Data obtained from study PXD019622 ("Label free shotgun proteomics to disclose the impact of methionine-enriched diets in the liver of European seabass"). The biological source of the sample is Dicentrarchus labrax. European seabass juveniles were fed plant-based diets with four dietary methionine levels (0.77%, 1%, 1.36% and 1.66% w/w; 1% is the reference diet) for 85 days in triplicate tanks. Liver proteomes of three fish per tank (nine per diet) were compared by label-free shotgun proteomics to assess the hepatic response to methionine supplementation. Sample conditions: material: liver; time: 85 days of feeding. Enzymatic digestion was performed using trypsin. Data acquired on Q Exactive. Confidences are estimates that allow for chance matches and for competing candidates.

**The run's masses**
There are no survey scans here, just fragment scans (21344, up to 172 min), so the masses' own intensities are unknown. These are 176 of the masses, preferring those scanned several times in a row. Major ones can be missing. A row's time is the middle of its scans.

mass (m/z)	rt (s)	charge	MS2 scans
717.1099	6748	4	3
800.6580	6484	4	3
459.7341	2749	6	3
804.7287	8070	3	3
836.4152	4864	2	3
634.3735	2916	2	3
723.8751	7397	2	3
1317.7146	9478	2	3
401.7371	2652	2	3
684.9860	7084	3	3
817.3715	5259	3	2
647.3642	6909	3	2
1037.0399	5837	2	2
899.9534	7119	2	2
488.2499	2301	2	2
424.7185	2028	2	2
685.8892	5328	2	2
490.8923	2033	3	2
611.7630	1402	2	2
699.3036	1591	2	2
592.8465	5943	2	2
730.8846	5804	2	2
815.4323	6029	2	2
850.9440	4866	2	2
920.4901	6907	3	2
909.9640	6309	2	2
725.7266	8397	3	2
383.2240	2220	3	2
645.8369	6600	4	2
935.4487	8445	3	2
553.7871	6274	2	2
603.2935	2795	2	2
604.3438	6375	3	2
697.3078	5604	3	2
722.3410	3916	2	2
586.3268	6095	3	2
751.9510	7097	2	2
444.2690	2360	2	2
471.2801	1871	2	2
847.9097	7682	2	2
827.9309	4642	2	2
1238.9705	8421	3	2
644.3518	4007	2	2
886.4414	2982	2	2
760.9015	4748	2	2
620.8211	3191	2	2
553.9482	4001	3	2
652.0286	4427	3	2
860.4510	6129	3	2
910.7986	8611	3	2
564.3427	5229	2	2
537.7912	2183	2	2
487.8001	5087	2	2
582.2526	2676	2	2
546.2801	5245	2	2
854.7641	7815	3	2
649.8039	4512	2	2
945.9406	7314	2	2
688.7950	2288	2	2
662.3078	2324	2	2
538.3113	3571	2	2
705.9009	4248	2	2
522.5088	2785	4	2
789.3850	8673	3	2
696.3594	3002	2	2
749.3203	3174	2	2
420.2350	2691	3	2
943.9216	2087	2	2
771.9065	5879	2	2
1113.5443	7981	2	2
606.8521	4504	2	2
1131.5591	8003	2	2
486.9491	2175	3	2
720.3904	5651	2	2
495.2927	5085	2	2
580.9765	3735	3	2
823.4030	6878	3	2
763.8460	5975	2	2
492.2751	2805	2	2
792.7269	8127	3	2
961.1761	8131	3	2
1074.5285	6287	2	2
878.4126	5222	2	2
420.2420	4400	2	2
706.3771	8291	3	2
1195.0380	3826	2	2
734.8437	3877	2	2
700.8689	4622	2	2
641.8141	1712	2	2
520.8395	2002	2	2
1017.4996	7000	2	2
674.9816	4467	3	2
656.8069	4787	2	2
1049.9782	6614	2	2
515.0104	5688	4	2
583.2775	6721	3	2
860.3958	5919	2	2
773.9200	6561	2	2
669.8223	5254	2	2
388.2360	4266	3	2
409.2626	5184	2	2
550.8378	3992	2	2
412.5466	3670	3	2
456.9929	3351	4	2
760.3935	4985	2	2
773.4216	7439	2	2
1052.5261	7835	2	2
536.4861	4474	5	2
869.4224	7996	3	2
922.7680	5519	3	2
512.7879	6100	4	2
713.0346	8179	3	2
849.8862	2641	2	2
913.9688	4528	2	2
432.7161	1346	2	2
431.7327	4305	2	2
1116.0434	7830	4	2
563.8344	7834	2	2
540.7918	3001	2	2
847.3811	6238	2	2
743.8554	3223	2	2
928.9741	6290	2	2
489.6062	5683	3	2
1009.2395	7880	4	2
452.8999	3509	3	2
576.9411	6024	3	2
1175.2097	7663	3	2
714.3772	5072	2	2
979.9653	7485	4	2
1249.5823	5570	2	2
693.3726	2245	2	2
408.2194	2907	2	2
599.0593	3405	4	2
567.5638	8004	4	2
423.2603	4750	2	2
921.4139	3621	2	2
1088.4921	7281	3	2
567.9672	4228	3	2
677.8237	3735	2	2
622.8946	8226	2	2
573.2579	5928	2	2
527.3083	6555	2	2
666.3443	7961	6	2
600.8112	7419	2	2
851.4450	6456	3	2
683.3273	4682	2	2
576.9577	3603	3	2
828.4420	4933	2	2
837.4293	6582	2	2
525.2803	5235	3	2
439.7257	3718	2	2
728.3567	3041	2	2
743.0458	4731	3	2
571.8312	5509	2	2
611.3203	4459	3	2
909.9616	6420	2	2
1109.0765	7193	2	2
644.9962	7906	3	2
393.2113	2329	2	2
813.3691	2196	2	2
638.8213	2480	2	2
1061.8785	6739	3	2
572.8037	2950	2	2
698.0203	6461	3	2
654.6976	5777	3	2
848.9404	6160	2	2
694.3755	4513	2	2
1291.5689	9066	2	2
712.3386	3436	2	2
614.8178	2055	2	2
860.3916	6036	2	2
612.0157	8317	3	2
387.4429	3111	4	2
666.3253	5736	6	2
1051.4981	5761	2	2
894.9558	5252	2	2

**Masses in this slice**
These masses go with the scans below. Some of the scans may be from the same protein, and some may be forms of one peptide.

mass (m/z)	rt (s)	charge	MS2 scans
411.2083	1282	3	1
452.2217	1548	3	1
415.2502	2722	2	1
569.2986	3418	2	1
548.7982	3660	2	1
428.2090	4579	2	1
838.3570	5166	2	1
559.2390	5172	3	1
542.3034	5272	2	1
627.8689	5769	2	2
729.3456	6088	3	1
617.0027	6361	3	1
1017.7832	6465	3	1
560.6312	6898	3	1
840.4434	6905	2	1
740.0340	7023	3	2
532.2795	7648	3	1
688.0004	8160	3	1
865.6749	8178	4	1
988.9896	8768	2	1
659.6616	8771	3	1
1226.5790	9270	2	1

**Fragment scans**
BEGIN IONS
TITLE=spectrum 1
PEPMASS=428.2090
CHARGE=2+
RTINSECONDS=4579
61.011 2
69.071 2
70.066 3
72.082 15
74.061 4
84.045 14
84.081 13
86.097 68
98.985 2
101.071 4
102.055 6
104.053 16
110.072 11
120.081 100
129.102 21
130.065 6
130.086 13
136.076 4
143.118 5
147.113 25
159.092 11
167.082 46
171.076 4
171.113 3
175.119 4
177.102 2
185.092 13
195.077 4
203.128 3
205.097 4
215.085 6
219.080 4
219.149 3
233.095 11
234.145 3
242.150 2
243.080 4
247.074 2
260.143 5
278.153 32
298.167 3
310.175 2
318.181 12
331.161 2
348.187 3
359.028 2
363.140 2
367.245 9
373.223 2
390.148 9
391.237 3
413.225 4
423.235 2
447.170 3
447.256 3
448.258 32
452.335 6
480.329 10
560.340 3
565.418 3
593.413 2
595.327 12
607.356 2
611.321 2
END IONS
ID: EMFGIMK
Probability: 99%
Not ruled out: nothing close
Protein: Cytochrome P450 3A (A0EPJ8)
Fragment annotation: immonium F (120.081) | immonium L/I (86.097) | y_2+ (278.153) | y_4+ (448.258) | y_1+ (147.113) | y_1-H2O+ (129.102) | immonium M (104.053) | immonium E-H2O (84.045) | immonium K-NH3 (84.081) | y_1-NH3+ (130.086) | y_5+ (595.327) | int. FGI (318.181) | a_2+ (233.095) | b_3-H2O+ (390.148) | a_1+ (102.055) | y_2-H2O+ (260.143) | int. GI-CO (143.118) | b_2-H2O+ (243.080) | int. FG (205.097) | y_3+ (391.237) | int. GI (171.113) | b_4-H2O+ (447.170) | y_5++ (298.167) | int. FG-CO (177.102)

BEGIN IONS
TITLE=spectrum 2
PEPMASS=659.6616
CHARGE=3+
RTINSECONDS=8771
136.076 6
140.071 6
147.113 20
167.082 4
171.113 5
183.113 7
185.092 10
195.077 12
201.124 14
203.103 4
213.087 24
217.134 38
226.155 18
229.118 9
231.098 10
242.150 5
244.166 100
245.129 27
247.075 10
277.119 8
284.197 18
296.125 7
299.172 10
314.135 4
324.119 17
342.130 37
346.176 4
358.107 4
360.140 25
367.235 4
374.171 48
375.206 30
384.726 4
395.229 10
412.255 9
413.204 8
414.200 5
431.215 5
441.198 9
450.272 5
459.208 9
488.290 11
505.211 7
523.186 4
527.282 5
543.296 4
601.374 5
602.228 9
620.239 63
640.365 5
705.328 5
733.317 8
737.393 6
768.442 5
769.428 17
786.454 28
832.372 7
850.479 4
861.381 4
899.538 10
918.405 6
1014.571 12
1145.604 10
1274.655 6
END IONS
ID: ETEVPFEMDIQGLLMPK
Probability: 99%
Not ruled out: nothing close
Protein: Cytochrome P450 3A (A0EPJ8)
Fragment annotation: y_2+ (244.166) | int. PFEMD (620.239) | int. PFE (374.171) | int. PF-CO (217.134) | b_3-H2O+ (342.130) | y_3+ (375.206) | y_7+ (786.454) | int. PF (245.129) | b_3+ (360.140) | b_2-H2O+ (213.087) | y_1+ (147.113) | y_2-H2O+ (226.155) | int. GLL (284.197) | y_7-NH3+ (769.428) | int. EV-CO (201.124) | y_9+ (1014.571) | y_4+ (488.290) | y_10+ (1145.604) | int. IQG (299.172) | y_8+ (899.538) | b_2+ (231.098) | int. MD (247.075) | int. IQGL (412.255) | int. EV (229.118) | b_4+ (459.208) | b_4-H2O+ (441.198) | int. FE (277.119) | int. PFEM (505.211) | b_7+ (832.372) | y_11+ (1274.655) | y_8++ (450.272) | int. DIQG (414.200) | int. GL (171.113) | a_4+ (431.215) | int. IQ (242.150) | y_5+ (601.374) | a_2+ (203.103) | int. FEMD (523.186)

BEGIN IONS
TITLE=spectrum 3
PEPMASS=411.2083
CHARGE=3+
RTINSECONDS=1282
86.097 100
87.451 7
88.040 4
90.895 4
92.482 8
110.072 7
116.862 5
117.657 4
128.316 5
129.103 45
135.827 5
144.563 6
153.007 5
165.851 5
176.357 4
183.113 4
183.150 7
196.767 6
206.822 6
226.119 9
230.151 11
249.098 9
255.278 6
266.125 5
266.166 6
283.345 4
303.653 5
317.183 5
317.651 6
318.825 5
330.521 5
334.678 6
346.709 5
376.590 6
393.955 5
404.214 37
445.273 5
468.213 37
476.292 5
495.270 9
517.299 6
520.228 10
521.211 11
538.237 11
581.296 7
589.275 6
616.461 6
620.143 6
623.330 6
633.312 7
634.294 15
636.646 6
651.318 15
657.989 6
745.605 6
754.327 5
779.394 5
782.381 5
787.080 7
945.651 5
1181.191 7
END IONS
ID: QHSANLISSM(+15.99)K
Probability: 90%
Not ruled out: nothing close
Protein: Cytochrome P450 3A (A0EPJ8)
Fragment annotation: immonium L/I (86.097) | y_1-H2O+ (129.103) | y_4+ (468.213) | y_4-CH4SO+ (404.214) | b_6+ (651.318) | b_6-NH3+ (634.294) | b_5+ (538.237) | y_2-CH4SO+ (230.151) | b_5-NH3+ (521.211) | b_5-H2O+ (520.228) | b_2-NH3+ (249.098) | immonium H (110.072) | y_5+ (581.296) | b_6-H2O+ (633.312) | y_5-CH4SO+ (517.299) | b_6-NH3++ (317.651) | a_6+ (623.330) | y_3-CH4SO+ (317.183) | b_2+ (266.125)

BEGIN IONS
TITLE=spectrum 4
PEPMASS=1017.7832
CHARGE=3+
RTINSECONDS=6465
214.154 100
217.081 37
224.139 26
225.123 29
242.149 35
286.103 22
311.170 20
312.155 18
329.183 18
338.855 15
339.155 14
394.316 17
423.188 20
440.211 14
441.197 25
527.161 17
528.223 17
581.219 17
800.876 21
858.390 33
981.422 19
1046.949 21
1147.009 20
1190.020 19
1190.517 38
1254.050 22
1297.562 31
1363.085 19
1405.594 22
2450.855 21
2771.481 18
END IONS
ID: QLSESESSLEMDDERYFNEMSAQGLR
Probability: 90%
Not ruled out: nothing close
Protein: Coiled-coil domain containing 6 (A0A8P4JW07)
Fragment annotation: a_2+ (214.154) | int. SE (217.081) | b_2+ (242.149) | y_14++ (858.390) | y_22++ (1297.562) | b_2-NH3+ (225.123) | b_2-H2O+ (224.139) | b_4-NH3+ (441.197) | y_24++ (1405.594) | y_21++ (1254.050) | y_13++ (800.876) | b_3-H2O+ (311.170) | y_16++ (981.422) | b_3-NH3+ (312.155) | b_3+ (329.183) | b_5-NH3+ (528.223) | b_4-H2O+ (440.211)

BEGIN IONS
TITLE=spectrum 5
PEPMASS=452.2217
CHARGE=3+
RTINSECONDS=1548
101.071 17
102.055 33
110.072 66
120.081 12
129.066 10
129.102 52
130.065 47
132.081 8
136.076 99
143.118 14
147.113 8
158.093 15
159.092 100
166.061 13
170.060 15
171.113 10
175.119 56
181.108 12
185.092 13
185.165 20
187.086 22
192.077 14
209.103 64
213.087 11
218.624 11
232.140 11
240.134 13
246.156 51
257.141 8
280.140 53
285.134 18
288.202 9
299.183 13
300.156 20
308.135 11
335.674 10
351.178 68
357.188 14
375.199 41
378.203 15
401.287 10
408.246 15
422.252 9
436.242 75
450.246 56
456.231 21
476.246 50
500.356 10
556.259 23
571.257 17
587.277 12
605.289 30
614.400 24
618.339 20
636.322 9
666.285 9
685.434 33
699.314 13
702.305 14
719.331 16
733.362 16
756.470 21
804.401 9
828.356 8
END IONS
ID: AHAAVWNETEAR
Probability: 99%
Not ruled out: nothing close
Protein: peptidylprolyl isomerase (aip, A0A8C4IUP7)
Fragment annotation: immonium W (159.092) | b_4+ (351.178) | immonium H (110.072) | b_2+ (209.103) | b_5+ (450.246) | y_1+ (175.119) | b_3+ (280.140) | y_2+ (246.156) | y_4+ (476.246) | y_3+ (375.199) | immonium E (102.055) | y_5+ (605.289) | y_6+ (719.331) | y_1-NH3+ (158.093) | int. AV-CO (143.118) | y_3-H2O+ (357.188) | y_6-NH3+ (702.305) | y_5-H2O+ (587.277) | a_2+ (181.108) | int. AV (171.113) | b_6+ (636.322) | a_5+ (422.252)

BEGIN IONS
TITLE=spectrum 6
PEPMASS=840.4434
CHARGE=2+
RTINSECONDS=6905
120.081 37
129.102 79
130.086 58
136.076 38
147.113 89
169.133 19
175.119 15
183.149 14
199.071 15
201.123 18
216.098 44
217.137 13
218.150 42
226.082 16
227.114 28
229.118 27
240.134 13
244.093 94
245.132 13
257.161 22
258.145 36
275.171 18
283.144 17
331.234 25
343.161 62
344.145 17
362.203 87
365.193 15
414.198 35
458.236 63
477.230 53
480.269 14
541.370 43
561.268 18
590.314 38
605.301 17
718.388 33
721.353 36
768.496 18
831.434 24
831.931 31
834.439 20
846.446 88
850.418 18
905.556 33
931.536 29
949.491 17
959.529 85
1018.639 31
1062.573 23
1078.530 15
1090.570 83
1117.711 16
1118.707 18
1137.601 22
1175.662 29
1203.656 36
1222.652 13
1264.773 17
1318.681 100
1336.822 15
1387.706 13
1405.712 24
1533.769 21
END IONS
ID: SRVDFLQLMIDSQK
Probability: 99%
Not ruled out: nothing close
Protein: Cytochrome P450 3A (A0EPJ8)
Fragment annotation: b_11+ (1318.681) | y_1+ (147.113) | b_7+ (846.446) | y_3+ (362.203) | b_8+ (959.529) | b_9+ (1090.570) | y_1-H2O+ (129.102) | b_4+ (458.236) | y_1-NH3+ (130.086) | y_4+ (477.230) | int. SQ (216.098) | y_5+ (590.314) | immonium F (120.081) | b_10+ (1203.656) | y_2-NH3+ (258.145) | y_6+ (721.353) | b_6+ (718.388) | precursor-NH3++ (831.931) | a_10+ (1175.662) | a_8+ (931.536) | b_2-NH3+ (227.114) | int. ID (229.118) | precursor-H2O++ (831.434) | b_12+ (1405.712) | a_9+ (1062.573) | y_2-H2O+ (257.161) | b_13+ (1533.769) | y_7+ (834.439) | y_2+ (275.171) | int. ID-CO (201.123) | b_5+ (605.301) | b_8++ (480.269) | int. LM-CO (217.137) | int. LM (245.132) | y_10+ (1222.652) | b_12-H2O+ (1387.706)

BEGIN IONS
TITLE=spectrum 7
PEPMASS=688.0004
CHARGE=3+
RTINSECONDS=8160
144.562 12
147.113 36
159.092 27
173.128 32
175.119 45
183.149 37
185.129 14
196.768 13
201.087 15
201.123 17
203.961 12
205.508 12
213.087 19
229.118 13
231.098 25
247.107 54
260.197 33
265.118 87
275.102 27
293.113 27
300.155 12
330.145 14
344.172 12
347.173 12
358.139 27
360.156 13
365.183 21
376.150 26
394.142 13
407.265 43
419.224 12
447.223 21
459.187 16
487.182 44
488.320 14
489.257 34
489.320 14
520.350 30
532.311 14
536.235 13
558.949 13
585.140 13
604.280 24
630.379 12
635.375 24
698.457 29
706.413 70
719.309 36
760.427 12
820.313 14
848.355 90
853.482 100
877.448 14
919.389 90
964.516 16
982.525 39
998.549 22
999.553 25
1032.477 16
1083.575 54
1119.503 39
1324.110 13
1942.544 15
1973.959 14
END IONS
ID: LNGPLYDAVSIAEDDQWR
Probability: 90%
Not ruled out: nothing close
Protein: Cytochrome P450 3A (A0EPJ8)
Fragment annotation: y_7+ (919.389) | y_6+ (848.355) | y_1+ (175.119) | y_9+ (1119.503) | y_5+ (719.309) | y_3+ (489.257) | immonium W (159.092) | y_4+ (604.280) | b_4-NH3+ (365.183) | y_8+ (1032.477) | y_5++ (360.156) | y_2-NH3+ (344.172)

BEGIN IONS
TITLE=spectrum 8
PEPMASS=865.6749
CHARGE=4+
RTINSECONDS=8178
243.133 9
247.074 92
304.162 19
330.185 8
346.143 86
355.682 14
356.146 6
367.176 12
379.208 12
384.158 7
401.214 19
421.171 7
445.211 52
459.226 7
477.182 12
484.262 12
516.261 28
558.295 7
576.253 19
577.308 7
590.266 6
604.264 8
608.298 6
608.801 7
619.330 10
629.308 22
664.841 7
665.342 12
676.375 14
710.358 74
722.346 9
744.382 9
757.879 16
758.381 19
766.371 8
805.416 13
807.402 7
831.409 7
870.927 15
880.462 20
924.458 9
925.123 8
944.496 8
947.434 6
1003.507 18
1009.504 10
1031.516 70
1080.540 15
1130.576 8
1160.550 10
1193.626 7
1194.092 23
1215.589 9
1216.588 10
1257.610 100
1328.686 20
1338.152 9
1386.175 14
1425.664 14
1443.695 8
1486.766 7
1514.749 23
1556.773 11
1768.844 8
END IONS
ID: DMVVMIPTWPLHRDPDLWPEPEEFKPER
Probability: 99%
Not ruled out: nothing close
Protein: Cytochrome P450 3A (A0EPJ8)
Fragment annotation: y_10+ (1257.610) | b_2+ (247.074) | b_3+ (346.143) | y_8+ (1031.516) | b_4+ (445.211) | y_8++ (516.261) | y_19++ (1194.092) | y_10++ (629.308) | b_5+ (576.253) | y_3+ (401.214) | y_2+ (304.162) | y_5+ (676.375) | y_22++ (1386.175) | y_6+ (805.416) | y_12+ (1556.773) | int. PLHRD (619.330) | y_9+ (1160.550) | y_22+++ (924.458) | y_11++ (722.346) | int. MVV (330.185) | y_14+ (1768.844) | y_11+ (1443.695) | y_7-NH3++ (459.226) | int. EPE (356.146)

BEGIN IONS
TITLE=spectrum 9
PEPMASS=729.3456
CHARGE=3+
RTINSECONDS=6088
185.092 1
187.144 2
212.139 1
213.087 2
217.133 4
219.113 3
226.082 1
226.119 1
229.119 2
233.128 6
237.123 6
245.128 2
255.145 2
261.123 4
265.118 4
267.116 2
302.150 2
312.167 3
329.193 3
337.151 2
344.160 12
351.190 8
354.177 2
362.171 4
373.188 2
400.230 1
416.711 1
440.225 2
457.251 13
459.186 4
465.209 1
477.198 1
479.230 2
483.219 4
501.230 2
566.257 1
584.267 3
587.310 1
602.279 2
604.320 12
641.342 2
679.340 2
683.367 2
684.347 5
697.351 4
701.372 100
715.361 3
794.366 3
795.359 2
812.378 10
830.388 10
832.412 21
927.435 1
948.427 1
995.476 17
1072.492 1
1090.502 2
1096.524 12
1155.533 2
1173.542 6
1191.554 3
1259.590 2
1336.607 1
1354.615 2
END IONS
ID: ENKETIDPYTYMPFGAGPR
Probability: 99%
Not ruled out: nothing close
Protein: Cytochrome P450 3A (A0EPJ8)
Fragment annotation: y_7+ (701.372) | y_8+ (832.412) | y_9+ (995.476) | y_5+ (457.251) | y_10+ (1096.524) | int. PYT-H2O (344.160) | y_6+ (604.320) | b_7-H2O+ (812.378) | b_7+ (830.388) | y_7++ (351.190) | int. PY-CO (233.128) | b_10-H2O+ (1173.542) | int. YT-CO (237.123) | y_7-NH3+ (684.347) | int. YT (265.118) | int. PYT (362.171) | int. PF-CO (217.133) | int. PY (261.123) | b_6-H2O+ (697.351) | b_4-H2O+ (483.219) | b_5-H2O+ (584.267) | b_6+ (715.361) | y_3+ (329.193) | y_3-NH3+ (312.167) | b_10+ (1191.554) | b_9+ (1090.502) | y_2-NH3+ (255.145) | int. PFG (302.150) | b_5+ (602.279) | b_11+ (1354.615) | int. PF (245.128) | b_4+ (501.230) | int. DP (213.087) | b_3-H2O+ (354.177) | int. ID (229.119) | y_11+ (1259.590) | int. PFGA (373.188) | y_5-NH3+ (440.225) | int. AGP (226.119) | int. DP-CO (185.092) | y_4+ (400.230) | b_2-H2O+ (226.082) | b_8+ (927.435) | b_9-H2O+ (1072.492) | int. DPYT (477.198) | b_11-H2O+ (1336.607) | y_8++ (416.711)

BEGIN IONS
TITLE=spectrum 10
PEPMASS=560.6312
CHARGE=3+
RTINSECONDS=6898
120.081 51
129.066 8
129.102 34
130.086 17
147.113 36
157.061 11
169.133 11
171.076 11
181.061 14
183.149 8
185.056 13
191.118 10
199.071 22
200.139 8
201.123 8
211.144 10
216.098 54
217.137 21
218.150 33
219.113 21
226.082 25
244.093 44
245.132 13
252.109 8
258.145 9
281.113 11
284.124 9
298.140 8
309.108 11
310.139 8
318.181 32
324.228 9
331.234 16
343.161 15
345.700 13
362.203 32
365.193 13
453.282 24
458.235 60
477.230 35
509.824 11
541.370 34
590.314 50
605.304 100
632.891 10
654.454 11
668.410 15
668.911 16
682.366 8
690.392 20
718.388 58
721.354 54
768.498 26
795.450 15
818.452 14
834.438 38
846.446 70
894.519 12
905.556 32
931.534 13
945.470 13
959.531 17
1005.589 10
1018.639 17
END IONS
The same neutral mass as scan 6, in a different charge state and at about the same time. Recurring here: scan 6's b_7+, b_8+, y_1+, y_3+, y_4+, y_5+, y_6+ and y_7+.
ID: SRVDFLQLMIDSQK
Probability: 99%
Not ruled out: nothing close
Protein: Cytochrome P450 3A (A0EPJ8)
Fragment annotation: b_5+ (605.304) | b_7+ (846.446) | b_4+ (458.235) | b_6+ (718.388) | y_6+ (721.354) | int. SQ (216.098) | immonium F (120.081) | y_5+ (590.314) | y_7+ (834.438) | y_1+ (147.113) | y_4+ (477.230) | y_1-H2O+ (129.102) | y_3+ (362.203) | int. LM-CO (217.137) | a_6+ (690.392) | y_1-NH3+ (130.086) | b_8+ (959.531) | a_7+ (818.452) | y_8-NH3+ (945.470) | a_8+ (931.534) | int. LM (245.132) | y_2-NH3+ (258.145)

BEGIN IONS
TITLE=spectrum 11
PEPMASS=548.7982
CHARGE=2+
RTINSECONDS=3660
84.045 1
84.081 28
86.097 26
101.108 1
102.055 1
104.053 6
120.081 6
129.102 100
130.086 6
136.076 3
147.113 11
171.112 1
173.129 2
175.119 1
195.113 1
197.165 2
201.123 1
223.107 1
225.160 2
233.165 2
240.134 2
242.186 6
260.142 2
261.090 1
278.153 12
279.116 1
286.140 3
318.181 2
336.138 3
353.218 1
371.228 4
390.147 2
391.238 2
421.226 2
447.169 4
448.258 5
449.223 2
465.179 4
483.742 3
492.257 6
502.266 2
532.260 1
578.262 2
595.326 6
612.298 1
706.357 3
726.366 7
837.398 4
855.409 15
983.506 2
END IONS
Compared with scan 1, this peptide measures about 241.18 Da heavier. Recurring here: that scan's y_1+, y_2+, y_3+, y_4+ and y_5+.
ID: LKEMFGIMK
Probability: 99%
Not ruled out: nothing close
Protein: Cytochrome P450 3A (A0EPJ8)
Fragment annotation: y_1-H2O+ (129.102) | immonium K-NH3 (84.081) | immonium L/I (86.097) | y_7+ (855.409) | y_2+ (278.153) | y_1+ (147.113) | y_6+ (726.366) | immonium M (104.053) | y_8++ (492.257) | immonium F (120.081) | b_2+ (242.186) | y_5+ (595.326) | y_1-NH3+ (130.086) | y_4+ (448.258) | b_3+ (371.228) | int. EMFG (465.179) | y_7-H2O+ (837.398) | y_8-NH3++ (483.742) | b_6+ (706.357) | int. MFG (336.138) | b_2-NH3+ (225.160) | int. FGI (318.181) | y_2-H2O+ (260.142) | int. MFGI (449.223) | y_8+ (983.506) | b_4+ (502.266) | y_3+ (391.238) | int. EM (261.090) | int. MF (279.116) | immonium K (101.108) | immonium E (102.055) | b_3-H2O+ (353.218) | int. GI (171.112) | immonium E-H2O (84.045)

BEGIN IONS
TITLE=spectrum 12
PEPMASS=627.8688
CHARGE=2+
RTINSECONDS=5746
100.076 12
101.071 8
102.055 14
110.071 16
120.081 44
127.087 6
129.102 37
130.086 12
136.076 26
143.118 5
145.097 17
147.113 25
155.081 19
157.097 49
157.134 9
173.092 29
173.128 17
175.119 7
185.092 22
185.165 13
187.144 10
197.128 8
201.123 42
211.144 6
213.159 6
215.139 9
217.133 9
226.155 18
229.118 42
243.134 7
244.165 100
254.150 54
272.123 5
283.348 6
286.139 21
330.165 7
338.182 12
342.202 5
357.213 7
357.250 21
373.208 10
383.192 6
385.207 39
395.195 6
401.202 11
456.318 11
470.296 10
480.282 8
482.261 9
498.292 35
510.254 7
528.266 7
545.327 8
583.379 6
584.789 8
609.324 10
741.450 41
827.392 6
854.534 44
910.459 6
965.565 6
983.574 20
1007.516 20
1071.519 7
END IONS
ID: ATVELN(+0.98)GIVIPK
Probability: 95%
Not ruled out: nothing close
Protein: Cytochrome P450 3A (A0EPJ8)
Fragment annotation: y_2+ (244.165) | b_3-H2O+ (254.150) | y_8+ (854.534) | y_7+ (741.450) | int. N(+0.98)GIV (385.207) | y_1-H2O+ (129.102) | b_2+ (173.092) | y_1+ (147.113) | int. LN(+0.98)G (286.139) | y_3+ (357.250) | y_9+ (983.574) | b_2-H2O+ (155.081) | y_2-H2O+ (226.155) | a_2+ (145.097) | immonium E (102.055) | y_1-NH3+ (130.086) | b_4+ (401.202) | y_4+ (456.318) | a_4+ (373.208) | int. TVE (330.165) | b_4-H2O+ (383.192) | y_9-H2O+ (965.565) | int. VEL (342.202)

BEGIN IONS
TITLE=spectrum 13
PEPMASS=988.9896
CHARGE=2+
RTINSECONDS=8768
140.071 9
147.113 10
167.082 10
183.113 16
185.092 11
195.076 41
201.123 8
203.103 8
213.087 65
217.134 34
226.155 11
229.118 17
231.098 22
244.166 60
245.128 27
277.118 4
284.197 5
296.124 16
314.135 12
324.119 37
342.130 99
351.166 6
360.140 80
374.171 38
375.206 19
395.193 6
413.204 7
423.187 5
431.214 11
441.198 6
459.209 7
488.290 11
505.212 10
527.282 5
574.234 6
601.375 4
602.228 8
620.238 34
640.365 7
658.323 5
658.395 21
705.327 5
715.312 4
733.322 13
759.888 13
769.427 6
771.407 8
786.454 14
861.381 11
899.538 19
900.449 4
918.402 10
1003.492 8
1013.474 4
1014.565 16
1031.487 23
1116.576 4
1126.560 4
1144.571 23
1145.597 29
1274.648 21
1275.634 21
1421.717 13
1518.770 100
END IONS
The same neutral mass as scan 2, at another charge and at about the same time. The peaks in common include scan 2's y_3+, y_4+, y_5+, y_7+, y_8+, y_9+, y_10+ and y_11+.
ID: ETEVPFEMDIQGLLMPK
Probability: 99%
Not ruled out: nothing close
Protein: Cytochrome P450 3A (A0EPJ8)
Fragment annotation: y_13+ (1518.770) | b_3-H2O+ (342.130) | b_3+ (360.140) | b_2-H2O+ (213.087) | y_2+ (244.166) | int. PFE (374.171) | int. PF-CO (217.134) | int. PFEMD (620.238) | y_10+ (1145.597) | int. PF (245.128) | b_2+ (231.098) | y_6+ (658.395) | y_11+ (1274.648) | y_3+ (375.206) | y_8+ (899.538) | int. EV (229.118) | y_9+ (1014.565) | y_7+ (786.454) | y_13++ (759.888) | int. PFEMDI (733.322) | y_12+ (1421.717) | y_4+ (488.290) | y_2-H2O+ (226.155) | a_4+ (431.214) | int. PFEM (505.212) | y_1+ (147.113) | a_2+ (203.103) | int. EV-CO (201.123) | b_4+ (459.209) | b_4-H2O+ (441.198) | y_7-NH3+ (769.427) | int. GLL (284.197) | int. FE (277.118) | y_5+ (601.375)

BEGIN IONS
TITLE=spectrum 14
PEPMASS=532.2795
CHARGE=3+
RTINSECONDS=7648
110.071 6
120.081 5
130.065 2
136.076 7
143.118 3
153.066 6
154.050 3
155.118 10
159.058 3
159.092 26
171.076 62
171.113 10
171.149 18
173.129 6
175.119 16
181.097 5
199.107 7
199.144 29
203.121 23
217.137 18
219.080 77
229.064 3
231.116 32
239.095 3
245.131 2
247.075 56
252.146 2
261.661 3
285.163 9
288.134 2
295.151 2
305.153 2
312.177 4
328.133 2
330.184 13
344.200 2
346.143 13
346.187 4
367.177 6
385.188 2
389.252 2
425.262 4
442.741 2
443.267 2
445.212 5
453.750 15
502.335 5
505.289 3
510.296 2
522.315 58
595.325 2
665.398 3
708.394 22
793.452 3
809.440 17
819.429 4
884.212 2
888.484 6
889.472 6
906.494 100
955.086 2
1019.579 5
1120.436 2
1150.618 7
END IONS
Compared with scan 8, this peptide measures about 1864.85 Da lighter. The peaks in common include scan 8's b_2+, b_3+ and b_4+. Shifted by that mass, divided by the ion's charge: scan 8's y_19++ to 261.661 (y_4++ here), y_22++ to 453.750 (y_7++ here).
ID: DMVVMIPTWPLHR
Probability: 99%
Not ruled out: nothing close
Protein: Cytochrome P450 3A (A0EPJ8)
Fragment annotation: y_7+ (906.494) | a_2+ (219.080) | y_4+ (522.315) | b_2+ (247.075) | int. MV (231.116) | int. VV (199.144) | immonium W (159.092) | int. MV-CO (203.121) | y_5+ (708.394) | int. VV-CO (171.149) | int. MI-CO (217.137) | y_6+ (809.440) | y_1+ (175.119) | y_7++ (453.750) | int. MVV (330.184) | b_3+ (346.143) | int. PT-CO (171.113) | int. PT (199.107) | y_9+ (1150.618) | immonium H (110.071) | y_7-NH3+ (889.472) | y_7-H2O+ (888.484) | int. PTW-H2O (367.177) | y_8+ (1019.579) | b_4+ (445.212) | int. PT-H2O (181.097) | y_5-NH3++ (346.187) | y_2+ (312.177) | y_3+ (425.262) | b_2-H2O+ (229.064) | y_4++ (261.661) | y_4-NH3+ (505.289) | int. VMI (344.200) | b_3-H2O+ (328.133) | y_2-NH3+ (295.151) | int. PTWPL (595.325) | int. TW (288.134) | int. MI (245.131) | int. PTW (385.188) | y_8++ (510.296) | int. VVMI (443.267)

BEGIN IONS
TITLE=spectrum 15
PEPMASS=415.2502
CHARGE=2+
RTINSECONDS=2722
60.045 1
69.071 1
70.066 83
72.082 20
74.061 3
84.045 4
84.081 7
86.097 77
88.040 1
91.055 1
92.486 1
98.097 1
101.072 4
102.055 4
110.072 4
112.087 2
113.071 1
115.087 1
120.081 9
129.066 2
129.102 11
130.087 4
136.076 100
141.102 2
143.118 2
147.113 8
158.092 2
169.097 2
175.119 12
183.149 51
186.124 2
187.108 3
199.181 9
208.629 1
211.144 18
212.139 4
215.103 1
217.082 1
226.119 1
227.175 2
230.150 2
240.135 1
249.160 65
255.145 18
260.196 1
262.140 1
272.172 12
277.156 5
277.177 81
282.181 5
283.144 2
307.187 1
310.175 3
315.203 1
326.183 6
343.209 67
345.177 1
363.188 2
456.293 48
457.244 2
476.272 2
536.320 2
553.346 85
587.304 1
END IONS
ID: LYPIAPR
Probability: 99%
Not ruled out: nothing close
Protein: Cytochrome P450 3A (A0EPJ8)
Fragment annotation: immonium Y (136.076) | y_5+ (553.346) | immonium P (70.066) | y_5++ (277.177) | immonium L/I (86.097) | y_3+ (343.209) | a_2+ (249.160) | int. PI-CO (183.149) | y_4+ (456.293) | y_2-NH3+ (255.145) | int. PI (211.144) | y_1+ (175.119) | y_2+ (272.172) | y_3-NH3+ (326.183) | int. PIA (282.181) | b_2+ (277.156) | immonium R-NH3 (112.087) | y_5-NH3+ (536.320) | y_1-NH3+ (158.092) | int. AP-CO (141.102) | int. AP (169.097)

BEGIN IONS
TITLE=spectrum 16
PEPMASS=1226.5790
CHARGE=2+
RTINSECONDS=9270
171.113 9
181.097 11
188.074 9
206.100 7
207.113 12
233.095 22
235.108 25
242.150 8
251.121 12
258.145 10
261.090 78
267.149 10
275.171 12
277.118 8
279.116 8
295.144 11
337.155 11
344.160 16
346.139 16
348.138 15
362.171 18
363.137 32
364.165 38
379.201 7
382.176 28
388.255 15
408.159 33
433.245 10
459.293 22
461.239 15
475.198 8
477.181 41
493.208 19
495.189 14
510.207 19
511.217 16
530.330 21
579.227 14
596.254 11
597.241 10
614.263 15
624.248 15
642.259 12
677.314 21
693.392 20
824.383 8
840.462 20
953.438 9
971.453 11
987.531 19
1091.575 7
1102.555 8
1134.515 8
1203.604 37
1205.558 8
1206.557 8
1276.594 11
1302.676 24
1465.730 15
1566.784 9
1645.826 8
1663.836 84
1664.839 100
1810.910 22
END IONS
ID: MEFSFFPTYVTDFFYAALQK
Probability: 99%
Not ruled out: nothing close
Protein: Cytochrome P450 3A (A0EPJ8)
Fragment annotation: y_14+ isotope (1664.839) | y_14+ (1663.836) | b_2+ (261.090) | b_4-H2O+ (477.181) | int. FSF-H2O (364.165) | y_10+ (1203.604) | b_3+ (408.159) | int. FSF (382.176) | int. FS (235.108) | y_11+ (1302.676) | y_15+ (1810.910) | y_4+ (459.293) | a_2+ (233.095) | int. PTYVTD (677.314) | y_5+ (530.330) | y_6+ (693.392) | y_7+ (840.462) | y_8+ (987.531) | int. PTY (362.171) | int. PTY-H2O (344.160) | int. EFSF (511.217) | y_3+ (388.255) | a_5+ (614.263) | y_12+ (1465.730) | int. PTYV (461.239) | b_5-H2O+ (624.248) | b_4+ (495.189) | b_5+ (642.259) | int. FS-CO (207.113) | y_2+ (275.171) | int. FF (295.144) | y_2-NH3+ (258.145) | int. FF-CO (267.149) | y_13+ (1566.784) | int. LQ (242.150) | y_9+ (1102.555) | y_14-H2O+ (1645.826) | int. EF (277.118)

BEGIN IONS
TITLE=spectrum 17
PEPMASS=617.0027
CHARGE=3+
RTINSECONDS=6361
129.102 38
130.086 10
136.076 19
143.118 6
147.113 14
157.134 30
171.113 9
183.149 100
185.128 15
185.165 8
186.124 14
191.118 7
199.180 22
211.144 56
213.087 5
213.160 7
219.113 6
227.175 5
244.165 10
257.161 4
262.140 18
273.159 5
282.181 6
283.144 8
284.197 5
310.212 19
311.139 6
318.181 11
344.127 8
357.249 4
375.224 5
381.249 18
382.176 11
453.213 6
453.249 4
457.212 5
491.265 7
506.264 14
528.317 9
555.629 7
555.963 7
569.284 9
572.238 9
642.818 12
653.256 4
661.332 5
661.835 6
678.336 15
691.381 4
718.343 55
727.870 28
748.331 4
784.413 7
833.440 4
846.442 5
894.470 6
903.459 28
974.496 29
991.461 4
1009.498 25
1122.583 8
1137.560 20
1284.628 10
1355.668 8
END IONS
ID: LAPIVAFYAGKPDMLDK
Probability: 99%
Not ruled out: nothing close
Protein: Crystallin J1C (A0A8C4I4B9)
Fragment annotation: int. PI-CO (183.149) | int. PI (211.144) | y_6+ (718.343) | y_1-H2O+ (129.102) | a_2+ (157.134) | y_9+ (974.496) | y_8+ (903.459) | y_13++ (727.870) | y_10+ (1137.560) | immonium Y (136.076) | int. PIV (310.212) | y_2+ (262.140) | int. APIV (381.249) | b_2+ (185.128) | y_12++ (678.336) | int. GK (186.124) | y_1+ (147.113) | y_4+ (506.264) | y_11++ (642.818) | int. VAF (318.181) | int. AFY (382.176) | y_1-NH3+ (130.086) | y_11+ (1284.628) | y_10++ (569.284) | int. PDMLD (572.238) | int. PIVAF (528.317) | int. VA (171.113) | int. PDM (344.127) | int. FY-CO (283.144) | int. IV-CO (185.165) | y_12+ (1355.668) | y_15+++ isotope (555.963) | int. AF-CO (191.118) | int. IV (213.160) | y_15+++ (555.629) | y_14++ (784.413) | int. AFYA (453.213) | b_3+ (282.181) | int. VA-CO (143.118) | int. AF (219.113) | int. FY (311.139) | int. PD (213.087) | y_7+ (846.442) | int. IVA (284.197) | y_3+ (375.224) | int. PDML (457.212) | int. PIVAFY (691.381) | int. AGK (257.161)

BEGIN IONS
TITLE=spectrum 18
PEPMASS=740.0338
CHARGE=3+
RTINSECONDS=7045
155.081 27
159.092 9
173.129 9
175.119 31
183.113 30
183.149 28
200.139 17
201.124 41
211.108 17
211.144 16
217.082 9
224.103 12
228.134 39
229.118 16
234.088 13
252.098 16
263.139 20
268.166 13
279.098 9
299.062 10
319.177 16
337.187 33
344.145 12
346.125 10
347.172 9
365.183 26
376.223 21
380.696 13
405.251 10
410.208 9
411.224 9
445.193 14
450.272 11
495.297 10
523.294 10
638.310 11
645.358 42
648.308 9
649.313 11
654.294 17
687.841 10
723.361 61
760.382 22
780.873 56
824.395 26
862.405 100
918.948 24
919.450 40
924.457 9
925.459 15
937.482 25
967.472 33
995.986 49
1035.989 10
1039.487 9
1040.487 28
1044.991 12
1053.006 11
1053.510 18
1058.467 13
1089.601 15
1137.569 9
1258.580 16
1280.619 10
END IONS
Compared with scan 7, the neutral mass is about 156.10 Da heavier. Recurring here: scan 7's y_1+. Shifted by that mass: scan 7's y_3+ to 645.358 (y_4+ here), y_4+ to 760.382 (y_5+ here).
ID: LNGPLYDAVSIAEDDQWRR
Probability: 99%
Not ruled out: nothing close
Protein: Cytochrome P450 3A (A0EPJ8)
Fragment annotation: y_14++ (862.405) | y_12++ (723.361) | y_13++ (780.873) | y_17++ (995.986) | y_4+ (645.358) | y_15++ isotope (919.450) | b_2+ (228.134) | y_16++ (967.472) | y_1+ (175.119) | int. PL-CO (183.149) | int. GP (155.081) | b_4-NH3+ (365.183) | y_15++ (918.948) | y_5+ (760.382) | y_18++ isotope (1053.510) | a_2+ (200.139) | b_2-NH3+ (211.108) | int. PL (211.144) | y_10-NH3+ (1258.580) | y_8-NH3+ (1058.467) | int. GPL (268.166) | y_5++ (380.696) | y_18++ (1053.006) | y_10++ (638.310) | y_11++ (687.841) | b_5+ (495.297) | int. YD (279.098) | immonium W (159.092)
Another precursor seems to contribute: VTDEVIAVFNDMK (2+, m/z 740.87): b_2+ (201.124) | b_4+ (445.193) | y_5+ (654.294) | y_7+ (824.395) | y_8+ (937.482) | y_11+ (1280.619)

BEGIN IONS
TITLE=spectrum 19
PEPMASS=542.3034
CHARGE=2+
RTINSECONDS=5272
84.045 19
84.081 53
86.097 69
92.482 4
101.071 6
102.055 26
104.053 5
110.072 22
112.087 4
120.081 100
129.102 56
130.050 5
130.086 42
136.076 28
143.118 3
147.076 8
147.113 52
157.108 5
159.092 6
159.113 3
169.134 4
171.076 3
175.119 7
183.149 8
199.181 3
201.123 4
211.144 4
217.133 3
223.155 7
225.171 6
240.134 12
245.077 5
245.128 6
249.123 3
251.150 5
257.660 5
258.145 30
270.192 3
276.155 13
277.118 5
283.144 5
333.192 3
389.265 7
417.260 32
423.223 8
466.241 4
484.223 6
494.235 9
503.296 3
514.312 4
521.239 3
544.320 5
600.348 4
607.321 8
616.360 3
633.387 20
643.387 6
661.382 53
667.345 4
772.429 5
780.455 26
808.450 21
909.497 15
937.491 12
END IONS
ID: RLFPFFEK
Probability: 99%
Not ruled out: nothing close
Protein: Epoxide hydrolase (ephx5, A0A8C4D8I4)
Fragment annotation: immonium F (120.081) | immonium L/I (86.097) | y_1-H2O+ (129.102) | b_5+ (661.382) | immonium K-NH3 (84.081) | y_1+ (147.113) | y_1-NH3+ (130.086) | b_3+ (417.260) | y_2-H2O+ (258.145) | immonium E (102.055) | a_6+ (780.455) | b_6+ (808.450) | a_5+ (633.387) | immonium E-H2O (84.045) | a_7+ (909.497) | y_2+ (276.155) | b_7+ (937.491) | y_3+ (423.223) | a_3+ (389.265) | int. FP (245.128) | b_4++ (257.660) | int. FE (277.118) | immonium R-NH3 (112.087) | b_4+ (514.312) | y_5+ (667.345) | int. PFFE (521.239) | int. FP-CO (217.133) | int. FE-CO (249.123) | b_2+ (270.192)

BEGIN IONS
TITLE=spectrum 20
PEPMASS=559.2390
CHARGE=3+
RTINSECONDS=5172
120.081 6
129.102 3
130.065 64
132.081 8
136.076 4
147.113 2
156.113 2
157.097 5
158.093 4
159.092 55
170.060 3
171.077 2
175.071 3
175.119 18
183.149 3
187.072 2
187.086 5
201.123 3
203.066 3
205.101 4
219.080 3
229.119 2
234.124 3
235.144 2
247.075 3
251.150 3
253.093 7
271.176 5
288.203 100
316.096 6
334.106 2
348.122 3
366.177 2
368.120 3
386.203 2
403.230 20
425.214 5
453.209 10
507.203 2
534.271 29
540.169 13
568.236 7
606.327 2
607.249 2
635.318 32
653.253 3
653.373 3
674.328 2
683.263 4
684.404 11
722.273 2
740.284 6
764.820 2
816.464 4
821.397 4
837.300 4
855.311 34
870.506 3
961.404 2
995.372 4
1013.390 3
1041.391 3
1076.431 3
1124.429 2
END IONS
ID: DSLHDDGDWTMDIR
Probability: 99%
Not ruled out: nothing close
Protein: Profilin (LOC127364445, A0A8P4GBD8)
Fragment annotation: y_2+ (288.203) | immonium W (159.092) | b_8+ (855.311) | y_5+ (635.318) | y_4+ (534.271) | y_3+ (403.230) | y_1+ (175.119) | b_4+ (453.209) | int. HD (253.093) | b_5+ (568.236) | b_7+ (740.284) | a_4+ (425.214) | y_2-NH3+ (271.176) | b_6+ (683.263) | y_6+ (821.397) | b_8-H2O+ (837.300) | y_1-NH3+ (158.093) | a_2+ (175.071) | b_9+ (1041.391) | int. MD-CO (219.080) | int. MD (247.075) | int. SL (201.123) | a_9+ (1013.390) | int. HDD (368.120) | int. LH (251.150) | b_2+ (203.066) | int. TMD (348.122) | int. LHD (366.177) | y_3-NH3+ (386.203) | b_7-H2O+ (722.273) | b_10-H2O+ (1124.429) | int. DI (229.119)

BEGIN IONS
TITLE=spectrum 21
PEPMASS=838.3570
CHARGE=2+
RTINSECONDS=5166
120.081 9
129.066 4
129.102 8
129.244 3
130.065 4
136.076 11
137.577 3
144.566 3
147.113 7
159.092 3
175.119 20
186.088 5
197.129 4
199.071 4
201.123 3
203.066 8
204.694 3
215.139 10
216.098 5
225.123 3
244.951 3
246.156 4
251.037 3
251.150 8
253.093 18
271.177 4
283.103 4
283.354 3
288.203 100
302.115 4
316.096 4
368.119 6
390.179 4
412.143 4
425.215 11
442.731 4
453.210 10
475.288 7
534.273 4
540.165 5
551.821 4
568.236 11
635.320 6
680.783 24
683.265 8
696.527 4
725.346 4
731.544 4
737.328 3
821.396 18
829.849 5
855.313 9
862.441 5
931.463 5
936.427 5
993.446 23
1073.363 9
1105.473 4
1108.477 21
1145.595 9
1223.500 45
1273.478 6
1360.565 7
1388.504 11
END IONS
Same neutral mass as scan 20, in a different charge state and at about the same time. Recurring here: scan 20's b_5+, b_6+, b_8+, y_1+, y_2+, y_4+, y_5+ and y_6+.
ID: DSLHDDGDWTMDIR
Probability: 99%
Not ruled out: nothing close
Protein: Profilin (LOC127364445, A0A8P4GBD8)
Fragment annotation: y_2+ (288.203) | y_10+ (1223.500) | y_11++ (680.783) | y_8+ (993.446) | y_9+ (1108.477) | y_1+ (175.119) | int. HD (253.093) | y_6+ (821.396) | a_4+ (425.215) | b_5+ (568.236) | b_12+ (1388.504) | b_4+ (453.210) | b_8+ (855.313) | b_2+ (203.066) | b_6+ (683.265) | int. LH (251.150) | y_11+ (1360.565) | y_5+ (635.320) | b_11+ (1273.478) | int. HDD (368.119) | precursor-NH3++ (829.849) | y_7+ (936.427) | y_2-NH3+ (271.177) | y_4+ (534.273) | int. DW (302.115) | y_12++ (737.328) | immonium W (159.092) | int. SL (201.123)

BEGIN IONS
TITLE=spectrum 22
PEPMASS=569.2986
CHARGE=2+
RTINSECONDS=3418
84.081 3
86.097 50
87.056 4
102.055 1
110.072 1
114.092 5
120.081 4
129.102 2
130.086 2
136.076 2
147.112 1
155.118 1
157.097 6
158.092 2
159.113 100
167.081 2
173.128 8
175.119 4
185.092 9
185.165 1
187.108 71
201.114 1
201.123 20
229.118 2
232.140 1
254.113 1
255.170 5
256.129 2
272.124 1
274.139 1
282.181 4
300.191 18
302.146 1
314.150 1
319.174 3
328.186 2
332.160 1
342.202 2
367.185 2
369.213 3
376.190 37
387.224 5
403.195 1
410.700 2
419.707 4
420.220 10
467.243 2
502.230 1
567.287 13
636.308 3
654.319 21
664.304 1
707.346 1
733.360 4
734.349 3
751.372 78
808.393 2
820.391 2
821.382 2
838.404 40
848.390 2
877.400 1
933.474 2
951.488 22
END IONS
ID: SVLSPSFTSGR
Probability: 99%
Not ruled out: nothing close
Protein: Cytochrome P450 3A (A0EPJ8)
Fragment annotation: a_2+ (159.113) | y_7+ (751.372) | b_2+ (187.108) | immonium L/I (86.097) | y_8+ (838.404) | y_7++ (376.190) | y_9+ (951.488) | y_6+ (654.319) | int. LS (201.123) | b_3+ (300.191) | y_5+ (567.287) | y_4+ (420.220) | int. SP (185.092) | int. LS-CO (173.128) | int. SP-CO (157.097) | b_4+ (387.224) | b_3-H2O+ (282.181) | y_1+ (175.119) | immonium F (120.081) | y_8++ (419.707) | y_7-H2O+ (733.360) | y_3+ (319.174) | y_7-NH3+ (734.349) | b_4-H2O+ (369.213) | y_6-H2O+ (636.308) | int. SP-H2O (167.081) | y_7-H2O++ (367.185) | y_9-H2O+ (933.474) | y_9-H2O++ (467.243) | y_8-H2O+ (820.391) | y_1-NH3+ (158.092) | y_8-H2O++ (410.700) | y_8-NH3+ (821.382) | y_2+ (232.140) | int. SPS-H2O (254.113) | int. SPS (272.124) | y_3-NH3+ (302.146) | int. PSF-H2O (314.150) | y_4-NH3+ (403.195) | int. PSF (332.160)

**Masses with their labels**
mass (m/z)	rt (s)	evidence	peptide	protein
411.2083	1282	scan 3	QHSANLISSM(+15.99)K	Cytochrome P450 3A (A0EPJ8)
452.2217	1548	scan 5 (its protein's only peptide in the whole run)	AHAAVWNETEAR	aip (rests on one peptide)
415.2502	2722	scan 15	LYPIAPR	Cytochrome P450 3A (A0EPJ8)
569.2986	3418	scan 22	SVLSPSFTSGR	Cytochrome P450 3A (A0EPJ8)
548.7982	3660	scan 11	LKEMFGIMK	Cytochrome P450 3A (A0EPJ8)
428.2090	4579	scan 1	EMFGIMK	Cytochrome P450 3A (A0EPJ8)
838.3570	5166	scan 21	DSLHDDGDWTMDIR	Profilin (A0A8P4GBD8)
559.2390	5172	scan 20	DSLHDDGDWTMDIR	Profilin (A0A8P4GBD8)
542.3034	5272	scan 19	RLFPFFEK	ephx5
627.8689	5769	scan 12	ATVELN(+0.98)GIVIPK	Cytochrome P450 3A (A0EPJ8)
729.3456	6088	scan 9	ENKETIDPYTYMPFGAGPR	Cytochrome P450 3A (A0EPJ8)
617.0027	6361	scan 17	LAPIVAFYAGKPDMLDK	Crystallin J1C (A0A8C4I4B9)
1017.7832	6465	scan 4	QLSESESSLEMDDERYFNEMSAQGLR	Coiled-coil domain containing 6 (A0A8P4JW07)
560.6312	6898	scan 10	SRVDFLQLMIDSQK	Cytochrome P450 3A (A0EPJ8)
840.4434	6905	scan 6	SRVDFLQLMIDSQK	Cytochrome P450 3A (A0EPJ8)
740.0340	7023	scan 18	LNGPLYDAVSIAEDDQWRR	Cytochrome P450 3A (A0EPJ8)
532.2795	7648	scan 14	DMVVMIPTWPLHR	Cytochrome P450 3A (A0EPJ8)
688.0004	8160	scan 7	LNGPLYDAVSIAEDDQWR	Cytochrome P450 3A (A0EPJ8)
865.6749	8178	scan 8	DMVVMIPTWPLHRDPDLWPEPEEFKPER	Cytochrome P450 3A (A0EPJ8)
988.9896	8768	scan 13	ETEVPFEMDIQGLLMPK	Cytochrome P450 3A (A0EPJ8)
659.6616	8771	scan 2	ETEVPFEMDIQGLLMPK	Cytochrome P450 3A (A0EPJ8)
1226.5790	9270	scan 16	MEFSFFPTYVTDFFYAALQK	Cytochrome P450 3A (A0EPJ8)

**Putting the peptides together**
- Scans 1, 2, 3, 6, 7, 8, 9, 10, 11, 12, 13, 14, 15, 16, 18 and 22: 14 peptides of Cytochrome P450 3A (A0EPJ8). These scans cover residues 110-128, 131-161, 236-255, 267-280, 369-375, 382-421, 425-443 and 473-489 of its 504 residues.